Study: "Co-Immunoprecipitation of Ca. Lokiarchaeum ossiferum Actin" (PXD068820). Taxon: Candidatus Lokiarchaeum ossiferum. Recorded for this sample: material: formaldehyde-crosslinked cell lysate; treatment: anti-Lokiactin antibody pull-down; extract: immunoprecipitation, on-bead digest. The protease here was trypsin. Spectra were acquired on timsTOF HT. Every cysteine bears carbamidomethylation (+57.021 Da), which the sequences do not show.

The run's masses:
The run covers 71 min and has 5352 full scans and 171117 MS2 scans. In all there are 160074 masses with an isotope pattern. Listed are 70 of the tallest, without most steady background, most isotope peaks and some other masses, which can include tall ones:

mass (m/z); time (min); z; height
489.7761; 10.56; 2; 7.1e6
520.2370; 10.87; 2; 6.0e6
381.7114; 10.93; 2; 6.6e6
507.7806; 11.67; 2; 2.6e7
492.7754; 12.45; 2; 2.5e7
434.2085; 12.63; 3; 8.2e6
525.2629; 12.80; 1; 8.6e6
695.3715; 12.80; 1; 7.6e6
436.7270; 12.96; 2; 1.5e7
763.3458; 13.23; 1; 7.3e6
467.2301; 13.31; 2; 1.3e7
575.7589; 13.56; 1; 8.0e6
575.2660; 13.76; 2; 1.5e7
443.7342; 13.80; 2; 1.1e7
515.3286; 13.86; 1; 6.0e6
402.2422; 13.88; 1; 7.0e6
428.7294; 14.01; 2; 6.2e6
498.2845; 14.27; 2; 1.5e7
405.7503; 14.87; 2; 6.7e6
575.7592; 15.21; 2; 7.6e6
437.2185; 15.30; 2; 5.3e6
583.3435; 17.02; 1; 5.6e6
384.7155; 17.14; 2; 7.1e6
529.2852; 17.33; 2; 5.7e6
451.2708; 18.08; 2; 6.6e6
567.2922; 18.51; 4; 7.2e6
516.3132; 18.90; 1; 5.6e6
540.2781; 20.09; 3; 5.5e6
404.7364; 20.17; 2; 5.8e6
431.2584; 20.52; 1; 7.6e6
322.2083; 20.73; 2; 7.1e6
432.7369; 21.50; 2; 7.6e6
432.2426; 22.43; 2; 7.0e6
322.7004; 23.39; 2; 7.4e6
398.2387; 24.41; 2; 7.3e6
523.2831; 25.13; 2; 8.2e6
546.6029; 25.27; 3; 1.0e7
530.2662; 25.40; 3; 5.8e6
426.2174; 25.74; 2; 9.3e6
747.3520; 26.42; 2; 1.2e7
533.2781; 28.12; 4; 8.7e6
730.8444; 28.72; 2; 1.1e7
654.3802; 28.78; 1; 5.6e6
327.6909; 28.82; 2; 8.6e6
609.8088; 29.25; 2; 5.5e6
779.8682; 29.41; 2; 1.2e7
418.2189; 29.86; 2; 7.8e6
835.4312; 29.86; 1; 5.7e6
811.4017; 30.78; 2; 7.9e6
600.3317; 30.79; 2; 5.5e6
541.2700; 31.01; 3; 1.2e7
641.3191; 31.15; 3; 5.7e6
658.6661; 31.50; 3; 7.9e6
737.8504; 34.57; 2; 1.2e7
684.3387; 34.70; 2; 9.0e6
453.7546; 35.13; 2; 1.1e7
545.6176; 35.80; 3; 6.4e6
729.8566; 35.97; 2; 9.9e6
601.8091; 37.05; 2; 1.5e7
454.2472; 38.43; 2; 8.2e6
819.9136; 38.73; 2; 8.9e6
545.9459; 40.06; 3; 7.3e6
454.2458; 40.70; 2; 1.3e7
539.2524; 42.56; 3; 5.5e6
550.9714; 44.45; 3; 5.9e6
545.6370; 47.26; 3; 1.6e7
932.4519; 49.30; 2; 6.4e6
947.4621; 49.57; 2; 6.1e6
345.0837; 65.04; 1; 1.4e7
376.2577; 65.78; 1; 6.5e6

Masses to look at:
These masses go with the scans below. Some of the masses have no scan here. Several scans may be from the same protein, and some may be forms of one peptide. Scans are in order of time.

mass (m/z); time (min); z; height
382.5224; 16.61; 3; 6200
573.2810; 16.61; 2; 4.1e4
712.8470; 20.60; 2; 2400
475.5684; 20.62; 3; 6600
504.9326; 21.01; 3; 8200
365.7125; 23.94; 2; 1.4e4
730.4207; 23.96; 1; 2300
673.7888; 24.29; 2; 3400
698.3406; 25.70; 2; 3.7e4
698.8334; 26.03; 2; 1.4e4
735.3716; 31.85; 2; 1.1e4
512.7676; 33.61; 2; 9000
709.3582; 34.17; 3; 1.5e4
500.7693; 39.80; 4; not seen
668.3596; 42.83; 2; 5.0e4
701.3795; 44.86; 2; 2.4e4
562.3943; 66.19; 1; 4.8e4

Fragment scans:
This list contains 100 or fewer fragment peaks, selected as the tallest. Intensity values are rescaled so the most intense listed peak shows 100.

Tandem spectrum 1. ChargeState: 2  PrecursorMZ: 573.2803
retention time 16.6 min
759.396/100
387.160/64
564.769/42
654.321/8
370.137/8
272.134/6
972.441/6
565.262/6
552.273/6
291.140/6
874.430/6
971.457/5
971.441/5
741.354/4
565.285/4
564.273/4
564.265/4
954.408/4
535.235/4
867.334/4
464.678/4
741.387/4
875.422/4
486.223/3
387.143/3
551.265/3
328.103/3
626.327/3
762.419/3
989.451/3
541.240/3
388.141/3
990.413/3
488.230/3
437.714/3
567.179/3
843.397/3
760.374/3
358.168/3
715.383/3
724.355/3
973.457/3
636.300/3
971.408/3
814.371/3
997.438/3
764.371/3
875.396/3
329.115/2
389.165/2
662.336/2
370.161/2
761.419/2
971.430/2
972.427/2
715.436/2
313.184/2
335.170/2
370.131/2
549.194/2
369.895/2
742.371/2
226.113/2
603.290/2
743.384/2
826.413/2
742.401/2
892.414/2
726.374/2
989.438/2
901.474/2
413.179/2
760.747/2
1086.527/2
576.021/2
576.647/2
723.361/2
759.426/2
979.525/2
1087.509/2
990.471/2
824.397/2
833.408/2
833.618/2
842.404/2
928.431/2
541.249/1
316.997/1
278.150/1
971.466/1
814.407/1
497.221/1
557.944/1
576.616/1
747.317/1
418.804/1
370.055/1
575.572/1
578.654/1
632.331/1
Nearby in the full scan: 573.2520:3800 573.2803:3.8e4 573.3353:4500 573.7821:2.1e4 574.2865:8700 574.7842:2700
Call: RDDPGLSTER
Confidence: confident
Source protein: Crotonobetainyl-CoA reductase (NEF87_001191, A0ABY6HN16)
Peak labels:
y6: 662.336
y7: 759.396
y8: 874.430
y8++: 437.714
y9: 989.451
b2: 272.134
b3: 387.160
b5: 541.240
b6: 654.321
b7: 741.354
b8: 842.404
b9: 971.441
b9++: 486.223
y7-H2O: 741.387
y7-NH3: 742.371
y9-NH3: 972.427
b3-NH3: 370.137
b6-H2O: 636.300
b8-H2O: 824.397
b9-NH3: 954.408
a6: 626.327
a8: 814.407
precursor-H2O++: 564.273
precursor-NH3++: 564.769

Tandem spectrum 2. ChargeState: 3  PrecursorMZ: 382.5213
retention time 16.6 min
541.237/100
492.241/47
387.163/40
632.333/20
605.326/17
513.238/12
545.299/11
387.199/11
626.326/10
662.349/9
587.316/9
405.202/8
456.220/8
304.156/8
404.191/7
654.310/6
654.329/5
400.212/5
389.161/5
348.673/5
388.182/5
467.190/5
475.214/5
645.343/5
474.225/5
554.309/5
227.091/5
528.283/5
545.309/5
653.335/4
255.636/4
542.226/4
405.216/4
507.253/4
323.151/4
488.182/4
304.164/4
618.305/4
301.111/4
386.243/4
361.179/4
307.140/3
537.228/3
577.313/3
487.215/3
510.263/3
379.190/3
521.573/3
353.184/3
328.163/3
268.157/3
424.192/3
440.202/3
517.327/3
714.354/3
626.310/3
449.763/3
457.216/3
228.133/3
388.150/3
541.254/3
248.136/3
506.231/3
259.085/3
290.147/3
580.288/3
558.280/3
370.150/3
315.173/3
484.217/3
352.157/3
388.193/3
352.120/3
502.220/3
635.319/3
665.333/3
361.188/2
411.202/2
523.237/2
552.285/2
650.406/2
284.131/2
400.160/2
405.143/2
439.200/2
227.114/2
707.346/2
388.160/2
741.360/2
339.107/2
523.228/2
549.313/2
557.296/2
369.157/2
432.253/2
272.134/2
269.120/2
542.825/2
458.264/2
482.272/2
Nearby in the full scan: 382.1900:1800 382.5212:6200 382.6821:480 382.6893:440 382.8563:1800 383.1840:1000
Same neutral mass as scan 1, at another charge and at about the same time. Shared peaks include scan 1's b2, b3, b5, b6, b7 and y6.
Call: RDDPGLSTER
Confidence: confident
Source protein: Crotonobetainyl-CoA reductase (NEF87_001191, A0ABY6HN16)
Peak labels:
y2: 304.164
y3: 405.216
y4: 492.241
y5: 605.326
y6: 662.349
b2: 272.134
b3: 387.163
b4: 484.217
b5: 541.237
b6: 654.329
b7: 741.360
y3-H2O: 387.199
y3-NH3: 388.182
y4-H2O: 474.225
y4-NH3: 475.214
y5-H2O: 587.316
b3-H2O: 369.157
b4-NH3: 467.190
b5-H2O: 523.228
a4: 456.220
a6: 626.326

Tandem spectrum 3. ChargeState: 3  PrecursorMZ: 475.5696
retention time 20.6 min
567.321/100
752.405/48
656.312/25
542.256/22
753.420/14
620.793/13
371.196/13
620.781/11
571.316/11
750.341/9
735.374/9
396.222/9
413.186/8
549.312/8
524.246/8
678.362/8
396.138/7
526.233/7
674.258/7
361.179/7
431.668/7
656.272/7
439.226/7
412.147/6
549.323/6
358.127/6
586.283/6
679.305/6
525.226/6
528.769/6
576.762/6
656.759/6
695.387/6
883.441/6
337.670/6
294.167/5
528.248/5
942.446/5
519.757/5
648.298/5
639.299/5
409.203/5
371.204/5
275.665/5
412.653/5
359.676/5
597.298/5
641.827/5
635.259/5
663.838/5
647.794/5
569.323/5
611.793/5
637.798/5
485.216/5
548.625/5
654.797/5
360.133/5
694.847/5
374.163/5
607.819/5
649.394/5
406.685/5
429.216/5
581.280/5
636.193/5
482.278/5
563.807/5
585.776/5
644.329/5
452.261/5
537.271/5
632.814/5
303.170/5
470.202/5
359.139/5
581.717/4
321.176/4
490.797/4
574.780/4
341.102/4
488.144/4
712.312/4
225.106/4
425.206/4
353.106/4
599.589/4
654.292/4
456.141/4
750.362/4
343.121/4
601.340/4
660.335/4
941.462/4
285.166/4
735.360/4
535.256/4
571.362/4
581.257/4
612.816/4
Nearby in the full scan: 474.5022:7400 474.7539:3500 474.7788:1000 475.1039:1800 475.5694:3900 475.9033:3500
Call: LAADNGMGQPVSHK
Confidence: confident
Source protein: Malate dehydrogenase (NEF87_004182, A0ABY6HWK7)
Peak labels:
y3: 371.204
y5: 567.321
y6: 695.387
y7: 752.405
y8: 883.441
y12++: 620.793
y13++: 656.312
b4: 371.196
b6: 542.256
y4-H2O: 452.261
y5-H2O: 549.312
y6-NH3: 678.362
y7-NH3: 735.374
y11-NH3++: 576.762
y12-H2O++: 611.793
y13-NH3++: 647.794
b6-H2O: 524.246
b6-NH3: 525.226
b7-NH3: 656.272
b8-H2O: 712.312
int NGMG: 360.133
y13-NH3++ isotope: 648.298

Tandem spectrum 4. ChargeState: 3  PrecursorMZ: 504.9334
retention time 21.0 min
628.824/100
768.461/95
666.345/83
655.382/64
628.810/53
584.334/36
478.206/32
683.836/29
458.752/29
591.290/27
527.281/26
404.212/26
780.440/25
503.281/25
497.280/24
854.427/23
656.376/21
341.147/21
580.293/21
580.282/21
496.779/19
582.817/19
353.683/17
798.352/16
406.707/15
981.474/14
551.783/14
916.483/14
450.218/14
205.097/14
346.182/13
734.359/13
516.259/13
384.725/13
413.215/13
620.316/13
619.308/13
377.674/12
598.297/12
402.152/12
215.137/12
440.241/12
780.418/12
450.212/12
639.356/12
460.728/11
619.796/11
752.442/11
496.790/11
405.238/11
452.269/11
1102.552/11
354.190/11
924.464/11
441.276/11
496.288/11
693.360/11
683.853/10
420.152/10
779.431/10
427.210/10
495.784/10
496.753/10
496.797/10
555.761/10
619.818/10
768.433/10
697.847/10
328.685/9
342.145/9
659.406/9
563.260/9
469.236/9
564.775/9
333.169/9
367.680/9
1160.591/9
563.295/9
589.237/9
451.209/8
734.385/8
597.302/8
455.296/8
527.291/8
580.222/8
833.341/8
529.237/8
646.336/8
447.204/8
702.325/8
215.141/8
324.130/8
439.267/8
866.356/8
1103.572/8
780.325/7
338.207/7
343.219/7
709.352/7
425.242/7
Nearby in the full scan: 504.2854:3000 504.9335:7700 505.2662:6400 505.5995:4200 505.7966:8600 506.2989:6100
Call: KQPGADHIYVAGEK
Confidence: confident
Source protein: Malate dehydrogenase (NEF87_004182, A0ABY6HWK7)
Peak labels:
y4: 404.212
y5: 503.281
y6: 666.345
y7: 779.431
y8: 916.483
y8++: 458.752
y9++: 516.259
y10: 1102.552
y10++: 551.783
y11++: 580.293
y12++: 628.824
b6: 597.302
b7: 734.359
b7++: 367.680
b12++: 619.308
b13++: 683.836
y12-H2O++: 619.818
y12-NH3++: 620.316
b6-NH3: 580.282
b9-H2O++: 496.753
int ADH: 324.130
int PGAD: 341.147
int PGADH: 478.206
int DHIY: 529.237
int PGADHI: 591.290

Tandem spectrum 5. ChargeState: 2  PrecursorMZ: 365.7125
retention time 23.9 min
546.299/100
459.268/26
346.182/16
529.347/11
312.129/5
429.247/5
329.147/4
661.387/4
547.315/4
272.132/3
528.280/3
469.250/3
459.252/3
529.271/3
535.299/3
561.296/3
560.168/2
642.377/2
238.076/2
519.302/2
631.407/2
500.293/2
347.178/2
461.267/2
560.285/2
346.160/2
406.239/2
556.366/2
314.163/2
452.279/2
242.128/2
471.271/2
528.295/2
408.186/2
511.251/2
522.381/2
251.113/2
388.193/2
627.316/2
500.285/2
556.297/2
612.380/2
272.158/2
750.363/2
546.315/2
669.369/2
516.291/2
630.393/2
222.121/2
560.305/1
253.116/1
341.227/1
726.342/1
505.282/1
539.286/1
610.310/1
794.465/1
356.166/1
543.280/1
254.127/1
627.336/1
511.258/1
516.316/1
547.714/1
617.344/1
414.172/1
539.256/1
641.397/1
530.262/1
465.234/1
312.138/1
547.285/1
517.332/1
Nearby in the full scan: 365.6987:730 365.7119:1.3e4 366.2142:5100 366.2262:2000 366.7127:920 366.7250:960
Call: ALSLGNR
Confidence: probable
Source protein: Crotonobetainyl-CoA reductase (NEF87_001191, A0ABY6HN16)
Peak labels:
y3: 346.182
y4: 459.268
y5: 546.299
b3: 272.158
y2-NH3: 272.132
y5-H2O: 528.295
y5-NH3: 529.271
b6-NH3: 539.286

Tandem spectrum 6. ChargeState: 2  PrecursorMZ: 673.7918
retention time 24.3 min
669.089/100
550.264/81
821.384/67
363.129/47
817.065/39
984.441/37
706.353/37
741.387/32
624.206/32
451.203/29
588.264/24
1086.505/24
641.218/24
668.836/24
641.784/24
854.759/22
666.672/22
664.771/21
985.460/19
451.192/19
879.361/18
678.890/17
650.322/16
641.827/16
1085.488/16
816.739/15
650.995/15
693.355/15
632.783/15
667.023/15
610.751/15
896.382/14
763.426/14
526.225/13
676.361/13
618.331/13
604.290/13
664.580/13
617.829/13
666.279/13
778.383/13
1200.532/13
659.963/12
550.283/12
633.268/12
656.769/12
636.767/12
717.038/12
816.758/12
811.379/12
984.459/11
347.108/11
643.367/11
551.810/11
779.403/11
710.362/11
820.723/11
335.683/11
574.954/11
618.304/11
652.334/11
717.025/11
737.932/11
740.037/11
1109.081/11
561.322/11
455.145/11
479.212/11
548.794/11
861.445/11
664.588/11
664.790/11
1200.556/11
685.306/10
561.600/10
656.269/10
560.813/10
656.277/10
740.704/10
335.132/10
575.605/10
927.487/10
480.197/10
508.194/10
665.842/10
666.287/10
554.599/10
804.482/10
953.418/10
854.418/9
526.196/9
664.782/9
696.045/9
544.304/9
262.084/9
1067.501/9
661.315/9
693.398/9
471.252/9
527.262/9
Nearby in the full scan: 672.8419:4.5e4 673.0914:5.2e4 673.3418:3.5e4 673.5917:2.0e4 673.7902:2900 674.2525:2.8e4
Call: M[Oxidation]NTYDGVVGSCK
Confidence: confident
Source protein: Crotonobetainyl-CoA reductase (NEF87_001191, A0ABY6HN16)
Peak labels:
y4: 451.192
y5: 550.264
y7: 706.353
y8: 821.384
y9: 984.441
y10: 1085.488
b2: 262.084
b3: 363.129
b4: 526.196
b5: 641.218
b8: 896.382
b9: 953.418
y10-H2O: 1067.501
b4-H2O: 508.194
b5-NH3: 624.206
b8-NH3: 879.361
a3: 335.132
precursor-CH4SO++: 641.784
precursor-H2O++: 664.782

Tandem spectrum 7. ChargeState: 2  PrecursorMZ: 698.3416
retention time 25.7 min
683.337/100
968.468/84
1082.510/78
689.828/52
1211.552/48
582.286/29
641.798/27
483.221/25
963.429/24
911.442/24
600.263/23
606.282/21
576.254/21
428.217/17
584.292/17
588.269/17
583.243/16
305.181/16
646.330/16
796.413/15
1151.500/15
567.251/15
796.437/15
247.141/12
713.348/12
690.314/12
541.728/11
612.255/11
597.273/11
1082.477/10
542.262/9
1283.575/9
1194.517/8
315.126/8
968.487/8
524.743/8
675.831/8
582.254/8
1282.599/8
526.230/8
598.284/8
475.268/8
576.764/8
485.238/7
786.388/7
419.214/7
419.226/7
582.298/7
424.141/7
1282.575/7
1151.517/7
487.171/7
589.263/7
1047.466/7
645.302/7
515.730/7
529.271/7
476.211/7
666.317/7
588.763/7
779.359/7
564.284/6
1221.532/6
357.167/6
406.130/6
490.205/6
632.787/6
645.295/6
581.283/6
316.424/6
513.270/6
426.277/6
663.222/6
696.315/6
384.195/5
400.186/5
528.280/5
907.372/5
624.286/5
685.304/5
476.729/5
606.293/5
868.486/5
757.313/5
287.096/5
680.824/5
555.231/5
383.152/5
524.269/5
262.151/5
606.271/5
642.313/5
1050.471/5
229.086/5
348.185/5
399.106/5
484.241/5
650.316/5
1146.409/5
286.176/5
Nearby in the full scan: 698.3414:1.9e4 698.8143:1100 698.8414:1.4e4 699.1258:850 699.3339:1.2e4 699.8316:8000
Call: IAENGDITYNGTK
Confidence: confident
Source protein: Crotonobetainyl-CoA reductase (NEF87_001191, A0ABY6HN16)
Peak labels:
y3: 305.181
y4: 419.226
y5: 582.286
y6: 683.337
y7: 796.413
y8: 911.442
y9: 968.468
y10: 1082.510
y11: 1211.552
y11++: 606.282
y12: 1282.599
y12++: 641.798
b4: 428.217
b5: 485.238
b6: 600.263
b7: 713.348
y5-H2O: 564.284
y6-NH3: 666.317
y11-NH3: 1194.517
y11-H2O++: 597.273
y12-H2O++: 632.787
b6-H2O: 582.254
b6-NH3: 583.243
b7-NH3: 696.315
a3: 286.176
precursor-NH3++: 689.828
int NGDI: 400.186

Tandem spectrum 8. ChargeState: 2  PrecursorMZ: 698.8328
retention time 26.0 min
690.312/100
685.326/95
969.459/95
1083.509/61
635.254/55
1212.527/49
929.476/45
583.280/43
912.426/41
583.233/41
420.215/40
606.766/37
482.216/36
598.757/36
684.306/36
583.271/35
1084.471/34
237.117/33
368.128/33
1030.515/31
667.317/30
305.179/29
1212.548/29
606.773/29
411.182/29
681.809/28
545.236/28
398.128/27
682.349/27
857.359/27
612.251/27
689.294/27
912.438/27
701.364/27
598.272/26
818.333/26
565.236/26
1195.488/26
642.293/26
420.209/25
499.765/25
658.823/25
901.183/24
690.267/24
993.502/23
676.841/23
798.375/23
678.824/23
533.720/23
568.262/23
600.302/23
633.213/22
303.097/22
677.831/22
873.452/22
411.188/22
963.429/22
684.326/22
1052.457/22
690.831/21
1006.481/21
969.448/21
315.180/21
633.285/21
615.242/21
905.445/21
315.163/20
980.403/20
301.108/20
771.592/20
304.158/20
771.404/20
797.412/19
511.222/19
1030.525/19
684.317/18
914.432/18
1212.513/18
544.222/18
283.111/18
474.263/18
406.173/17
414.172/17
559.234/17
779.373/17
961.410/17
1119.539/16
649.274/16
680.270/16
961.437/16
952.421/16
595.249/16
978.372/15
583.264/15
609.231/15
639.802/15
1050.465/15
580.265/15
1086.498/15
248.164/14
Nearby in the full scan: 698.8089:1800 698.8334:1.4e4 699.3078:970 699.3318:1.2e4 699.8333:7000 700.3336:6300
Relative to scan 7, the neutral mass is about 0.98 Da heavier. Recurring here: that scan's y3. Shifted by that mass: scan 7's y4 to 420.209, y5 to 583.271, y6 to 684.317, y7 to 797.412, y8 to 912.426.
Call: IAENGDITYN[Deamidated]GTK
Confidence: confident
Source protein: Crotonobetainyl-CoA reductase (NEF87_001191, A0ABY6HN16)
Peak labels:
y2: 248.164
y3: 305.179
y4: 420.209
y5: 583.271
y6: 684.317
y7: 797.412
y8: 912.426
y9: 969.448
y10: 1083.509
y11: 1212.548
y11++: 606.773
y12++: 642.293
y9-NH3: 952.421
y11-NH3: 1195.488
y12-H2O++: 633.285
b4-NH3: 411.188
b6-NH3: 583.233
precursor-NH3++: 690.312

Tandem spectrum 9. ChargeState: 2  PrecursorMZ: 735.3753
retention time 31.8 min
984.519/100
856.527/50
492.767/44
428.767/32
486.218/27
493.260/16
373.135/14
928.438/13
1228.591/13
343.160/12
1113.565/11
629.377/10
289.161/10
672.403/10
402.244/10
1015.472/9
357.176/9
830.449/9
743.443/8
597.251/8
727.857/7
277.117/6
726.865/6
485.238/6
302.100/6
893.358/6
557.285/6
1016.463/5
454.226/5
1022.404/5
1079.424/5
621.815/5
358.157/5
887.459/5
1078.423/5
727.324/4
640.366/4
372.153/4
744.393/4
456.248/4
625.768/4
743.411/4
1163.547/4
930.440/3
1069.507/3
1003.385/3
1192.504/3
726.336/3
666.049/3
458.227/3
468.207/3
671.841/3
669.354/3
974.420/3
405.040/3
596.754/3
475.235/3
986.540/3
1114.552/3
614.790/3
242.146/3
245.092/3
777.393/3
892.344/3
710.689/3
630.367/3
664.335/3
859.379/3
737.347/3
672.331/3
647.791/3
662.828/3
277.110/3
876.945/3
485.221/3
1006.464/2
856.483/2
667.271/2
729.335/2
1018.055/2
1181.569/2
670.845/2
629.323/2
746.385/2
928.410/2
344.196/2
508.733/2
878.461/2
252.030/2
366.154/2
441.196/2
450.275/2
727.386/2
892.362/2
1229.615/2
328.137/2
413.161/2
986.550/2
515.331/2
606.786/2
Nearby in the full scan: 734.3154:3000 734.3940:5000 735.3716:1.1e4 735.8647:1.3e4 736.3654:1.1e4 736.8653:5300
Call: GAIDEPGSNNIINR
Confidence: confident
Source protein: Crotonobetainyl-CoA reductase (NEF87_001191, A0ABY6HN16)
Peak labels:
y2: 289.161
y3: 402.244
y4: 515.331
y5: 629.377
y6: 743.411
y7: 830.449
y8: 887.459
y9: 984.519
y9++: 492.767
y10: 1113.565
y10++: 557.285
y11: 1228.591
y11++: 614.790
b3: 242.146
b4: 357.176
b5: 486.218
b8: 727.324
b12: 1181.569
y12-NH3++: 662.828
b5-H2O: 468.207
b12-H2O: 1163.547
a5: 458.227
precursor-NH3++: 726.865
int IDE: 358.157

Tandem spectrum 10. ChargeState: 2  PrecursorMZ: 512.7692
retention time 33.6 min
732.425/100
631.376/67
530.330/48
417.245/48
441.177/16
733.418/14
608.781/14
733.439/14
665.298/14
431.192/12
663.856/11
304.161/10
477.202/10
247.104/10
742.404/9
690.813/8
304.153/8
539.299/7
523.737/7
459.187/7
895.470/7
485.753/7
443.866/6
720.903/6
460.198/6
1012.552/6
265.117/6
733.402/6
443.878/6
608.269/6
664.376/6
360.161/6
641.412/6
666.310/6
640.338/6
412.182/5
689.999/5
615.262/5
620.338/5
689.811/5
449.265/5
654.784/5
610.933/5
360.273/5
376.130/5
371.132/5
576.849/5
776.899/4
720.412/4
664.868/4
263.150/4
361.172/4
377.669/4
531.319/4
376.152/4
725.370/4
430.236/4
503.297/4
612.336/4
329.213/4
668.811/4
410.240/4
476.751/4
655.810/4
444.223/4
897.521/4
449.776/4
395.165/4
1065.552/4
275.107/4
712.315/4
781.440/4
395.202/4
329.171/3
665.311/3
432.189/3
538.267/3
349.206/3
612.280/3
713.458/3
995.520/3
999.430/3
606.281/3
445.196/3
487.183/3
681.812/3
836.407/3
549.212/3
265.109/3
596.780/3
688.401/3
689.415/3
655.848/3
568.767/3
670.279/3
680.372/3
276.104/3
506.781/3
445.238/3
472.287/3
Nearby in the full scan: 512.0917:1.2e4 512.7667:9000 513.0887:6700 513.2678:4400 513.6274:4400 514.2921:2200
Call: EYTTILER
Confidence: confident
Source protein: Malate dehydrogenase (NEF87_004182, A0ABY6HWK7)
Peak labels:
y2: 304.161
y3: 417.245
y4: 530.330
y5: 631.376
y6: 732.425
b3-H2O: 376.152
b4-H2O: 477.202
a2: 265.117

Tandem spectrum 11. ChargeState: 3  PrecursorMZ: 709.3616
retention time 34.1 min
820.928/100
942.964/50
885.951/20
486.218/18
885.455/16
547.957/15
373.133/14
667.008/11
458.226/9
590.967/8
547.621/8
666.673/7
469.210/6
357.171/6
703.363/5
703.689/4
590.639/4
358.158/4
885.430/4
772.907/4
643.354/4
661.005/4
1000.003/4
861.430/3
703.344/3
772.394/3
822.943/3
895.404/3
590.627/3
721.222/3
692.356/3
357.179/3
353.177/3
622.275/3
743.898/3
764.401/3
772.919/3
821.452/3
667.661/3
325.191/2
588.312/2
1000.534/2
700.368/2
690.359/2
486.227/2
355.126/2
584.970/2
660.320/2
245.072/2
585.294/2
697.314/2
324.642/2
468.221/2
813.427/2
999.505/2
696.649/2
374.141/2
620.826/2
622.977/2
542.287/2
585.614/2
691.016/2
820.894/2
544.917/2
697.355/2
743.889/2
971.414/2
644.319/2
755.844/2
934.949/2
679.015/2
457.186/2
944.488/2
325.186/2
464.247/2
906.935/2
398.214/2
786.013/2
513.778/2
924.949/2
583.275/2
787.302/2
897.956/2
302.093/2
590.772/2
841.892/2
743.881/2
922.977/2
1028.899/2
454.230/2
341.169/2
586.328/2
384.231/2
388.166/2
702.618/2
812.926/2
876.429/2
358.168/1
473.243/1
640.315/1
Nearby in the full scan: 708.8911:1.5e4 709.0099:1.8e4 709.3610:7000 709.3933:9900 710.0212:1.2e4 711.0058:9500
Compared with scan 9, the neutral mass is about 656.33 Da heavier. The peaks in common include that scan's b4 and b5. Shifted by that mass, divided by the ion's charge: that scan's y9++ to 820.928 (y15++ here), y10++ to 885.455 (y16++ here), y11++ to 942.964 (y17++ here).
Call: GAIDEPGSNNIINRGENISR
Confidence: confident
Source protein: Crotonobetainyl-CoA reductase (NEF87_001191, A0ABY6HN16)
Peak labels:
y8++: 473.243
y10++: 586.328
y11++: 643.354
y12++: 700.368
y13++: 743.889
y14++: 772.394
y15++: 820.928
y16++: 885.455
y17++: 942.964
y18++: 999.505
y18+++: 666.673
b4: 357.179
b5: 486.218
b6: 583.275
b17++: 876.429
y7-H2O: 813.427
y8-H2O++: 464.247
b7-H2O: 622.275
a5: 458.226
precursor-H2O+++: 703.363
precursor-NH3+++: 703.689
int IDE: 358.158
y18+++ isotope: 667.008
y16++ isotope: 885.951
y18++ isotope: 1000.003

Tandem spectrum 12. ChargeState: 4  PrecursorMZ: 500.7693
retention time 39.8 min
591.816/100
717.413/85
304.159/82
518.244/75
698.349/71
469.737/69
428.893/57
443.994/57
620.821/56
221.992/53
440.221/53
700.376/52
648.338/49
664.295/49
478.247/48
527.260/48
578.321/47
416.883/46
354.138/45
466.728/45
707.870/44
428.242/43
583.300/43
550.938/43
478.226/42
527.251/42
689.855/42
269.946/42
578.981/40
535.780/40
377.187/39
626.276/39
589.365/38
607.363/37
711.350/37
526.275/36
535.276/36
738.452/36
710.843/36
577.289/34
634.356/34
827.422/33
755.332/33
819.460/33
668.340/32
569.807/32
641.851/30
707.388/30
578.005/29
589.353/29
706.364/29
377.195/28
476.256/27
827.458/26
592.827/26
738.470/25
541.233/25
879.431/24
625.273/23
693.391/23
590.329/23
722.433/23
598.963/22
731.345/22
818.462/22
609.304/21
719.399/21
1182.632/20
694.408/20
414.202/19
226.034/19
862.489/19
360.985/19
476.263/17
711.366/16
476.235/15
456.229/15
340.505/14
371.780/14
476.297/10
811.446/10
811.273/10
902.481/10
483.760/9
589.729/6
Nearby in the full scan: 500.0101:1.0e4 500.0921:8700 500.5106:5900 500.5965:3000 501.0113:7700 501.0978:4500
Call: REQGKVEQNITQLVMAR
Confidence: confident
Source protein: Crotonobetainyl-CoA reductase (NEF87_001191, A0ABY6HN16)
Peak labels:
y3: 377.195
y4: 476.263
y5: 589.353
y6: 717.413
y7: 818.462
b3: 414.202
b7: 827.422
b8++: 478.247
b9++: 535.276
b10: 1182.632
b10++: 591.816
b12++: 706.364
y6-NH3: 700.376
y10-H2O++: 578.321
b8-NH3++: 469.737
b9-H2O++: 526.275
b10-NH3++: 583.300
b9++ isotope: 535.780

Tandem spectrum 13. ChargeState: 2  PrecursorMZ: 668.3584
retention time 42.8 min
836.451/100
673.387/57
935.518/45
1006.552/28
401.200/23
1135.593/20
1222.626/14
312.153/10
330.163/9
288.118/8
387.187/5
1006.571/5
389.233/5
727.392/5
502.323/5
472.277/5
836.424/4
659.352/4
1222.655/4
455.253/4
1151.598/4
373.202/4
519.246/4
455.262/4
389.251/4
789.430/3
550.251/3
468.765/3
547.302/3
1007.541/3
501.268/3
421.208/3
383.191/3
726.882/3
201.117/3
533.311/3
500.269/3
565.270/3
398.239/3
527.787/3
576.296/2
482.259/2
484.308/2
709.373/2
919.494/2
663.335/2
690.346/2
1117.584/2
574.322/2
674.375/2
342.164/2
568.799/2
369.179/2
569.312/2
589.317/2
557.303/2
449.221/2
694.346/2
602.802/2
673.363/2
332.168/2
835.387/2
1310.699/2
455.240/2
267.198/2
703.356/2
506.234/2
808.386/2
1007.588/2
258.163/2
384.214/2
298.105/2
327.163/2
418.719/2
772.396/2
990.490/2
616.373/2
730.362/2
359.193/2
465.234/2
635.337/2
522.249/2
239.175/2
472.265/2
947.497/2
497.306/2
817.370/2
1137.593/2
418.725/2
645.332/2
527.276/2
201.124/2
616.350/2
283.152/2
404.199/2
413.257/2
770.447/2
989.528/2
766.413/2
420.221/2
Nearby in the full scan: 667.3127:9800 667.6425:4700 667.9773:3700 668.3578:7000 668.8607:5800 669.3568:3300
Call: LSEAVYGNLLEK
Confidence: confident
Source protein: Crotonobetainyl-CoA reductase (NEF87_001191, A0ABY6HN16)
Peak labels:
y3: 389.233
y4: 502.323
y5: 616.373
y6: 673.387
y7: 836.451
y7++: 418.725
y8: 935.518
y9: 1006.552
y10: 1135.593
y11: 1222.626
b2: 201.124
b3: 330.163
b4: 401.200
b5: 500.269
b6: 663.335
b9: 947.497
y4-H2O: 484.308
y9-NH3: 989.528
y10-H2O: 1117.584
b3-H2O: 312.153
b4-H2O: 383.191
b5-H2O: 482.259
b6-H2O: 645.332
b8-NH3: 817.370
a5: 472.277
a6: 635.337
precursor-H2O++: 659.352
int SEA: 288.118
int SEAV: 387.187
int GNLL: 398.239

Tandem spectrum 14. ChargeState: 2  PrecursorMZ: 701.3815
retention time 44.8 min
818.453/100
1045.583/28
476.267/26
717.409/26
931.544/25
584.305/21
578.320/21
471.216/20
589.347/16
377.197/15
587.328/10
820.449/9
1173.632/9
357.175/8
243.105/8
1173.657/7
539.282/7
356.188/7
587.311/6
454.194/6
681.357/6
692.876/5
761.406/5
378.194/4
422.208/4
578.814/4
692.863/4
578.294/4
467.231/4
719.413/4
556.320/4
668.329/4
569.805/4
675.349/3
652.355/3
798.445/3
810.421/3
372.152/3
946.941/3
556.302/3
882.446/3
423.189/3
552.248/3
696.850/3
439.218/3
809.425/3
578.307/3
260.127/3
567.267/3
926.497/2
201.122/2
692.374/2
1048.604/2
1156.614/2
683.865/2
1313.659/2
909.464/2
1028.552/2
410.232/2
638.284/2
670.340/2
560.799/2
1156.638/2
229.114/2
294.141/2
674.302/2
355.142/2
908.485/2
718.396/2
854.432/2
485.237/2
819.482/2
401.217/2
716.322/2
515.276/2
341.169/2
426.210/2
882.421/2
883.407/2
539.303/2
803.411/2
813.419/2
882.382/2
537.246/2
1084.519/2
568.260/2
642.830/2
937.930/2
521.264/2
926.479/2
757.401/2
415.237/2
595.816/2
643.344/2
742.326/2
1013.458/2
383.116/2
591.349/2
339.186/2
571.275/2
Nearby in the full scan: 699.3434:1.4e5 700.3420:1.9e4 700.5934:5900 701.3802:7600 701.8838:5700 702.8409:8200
Relative to scan 12, this peptide measures about 598.30 Da lighter. The peaks in common include scan 12's y3, y4, y5, y6 and y7.
Call: VEQNITQLVMAR
Confidence: confident
Source protein: Crotonobetainyl-CoA reductase (NEF87_001191, A0ABY6HN16)
Peak labels:
y3: 377.197
y4: 476.267
y5: 589.347
y6: 717.409
y7: 818.453
y8: 931.544
y9: 1045.583
y10: 1173.632
y10++: 587.328
b2: 229.114
b3: 357.175
b4: 471.216
b5: 584.305
b7: 813.419
b8: 926.497
b10: 1156.614
y7-NH3++: 401.217
y9-NH3: 1028.552
y10-H2O++: 578.320
y10-NH3++: 578.814
y11-H2O++: 642.830
y11-NH3++: 643.344
b4-NH3: 454.194
b5-NH3: 567.267
b6-NH3: 668.329
b8-H2O: 908.485
b8-NH3: 909.464
a2: 201.122
precursor-H2O++: 692.374
precursor-NH3++: 692.863
int EQN: 372.152
int LVMA: 415.237
int EQNI: 485.237

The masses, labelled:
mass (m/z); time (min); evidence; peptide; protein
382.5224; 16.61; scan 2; RDDPGLSTER; Crotonobetainyl-CoA reductase (A0ABY6HN16)
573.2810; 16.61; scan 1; RDDPGLSTER; Crotonobetainyl-CoA reductase (A0ABY6HN16)
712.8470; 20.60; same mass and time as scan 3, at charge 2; LAADNGMGQPVSHK; Malate dehydrogenase (A0ABY6HWK7)
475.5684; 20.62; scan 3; LAADNGMGQPVSHK; Malate dehydrogenase (A0ABY6HWK7)
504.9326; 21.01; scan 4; KQPGADHIYVAGEK; Malate dehydrogenase (A0ABY6HWK7)
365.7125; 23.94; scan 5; ALSLGNR; Crotonobetainyl-CoA reductase (A0ABY6HN16)
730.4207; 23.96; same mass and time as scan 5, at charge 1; ALSLGNR; Crotonobetainyl-CoA reductase (A0ABY6HN16)
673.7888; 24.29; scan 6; M[Oxidation]NTYDGVVGSCK; Crotonobetainyl-CoA reductase (A0ABY6HN16)
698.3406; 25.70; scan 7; IAENGDITYNGTK; Crotonobetainyl-CoA reductase (A0ABY6HN16)
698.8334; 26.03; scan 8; IAENGDITYN[Deamidated]GTK; Crotonobetainyl-CoA reductase (A0ABY6HN16)
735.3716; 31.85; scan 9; GAIDEPGSNNIINR; Crotonobetainyl-CoA reductase (A0ABY6HN16)
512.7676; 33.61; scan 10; EYTTILER; Malate dehydrogenase (A0ABY6HWK7)
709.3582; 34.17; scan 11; GAIDEPGSNNIINRGENISR; Crotonobetainyl-CoA reductase (A0ABY6HN16)
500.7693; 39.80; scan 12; REQGKVEQNITQLVMAR; Crotonobetainyl-CoA reductase (A0ABY6HN16)
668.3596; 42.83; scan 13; LSEAVYGNLLEK; Crotonobetainyl-CoA reductase (A0ABY6HN16)
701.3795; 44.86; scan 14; VEQNITQLVMAR; Crotonobetainyl-CoA reductase (A0ABY6HN16)
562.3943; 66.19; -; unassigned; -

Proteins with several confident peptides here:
- Scans 1, 2, 5, 6, 7, 8, 9, 11, 12, 13 and 14: 9 peptides of Crotonobetainyl-CoA reductase (NEF87_001191, A0ABY6HN16). These scans cover residues 14-25, 30-36, 91-102, 179-191, 225-234, 394-413 and 450-466 of its 530 residues.
- Scans 3, 4 and 10: 3 peptides of Malate dehydrogenase (NEF87_004182, A0ABY6HWK7). These scans cover residues 85-98 and 323-344 of its 390 residues.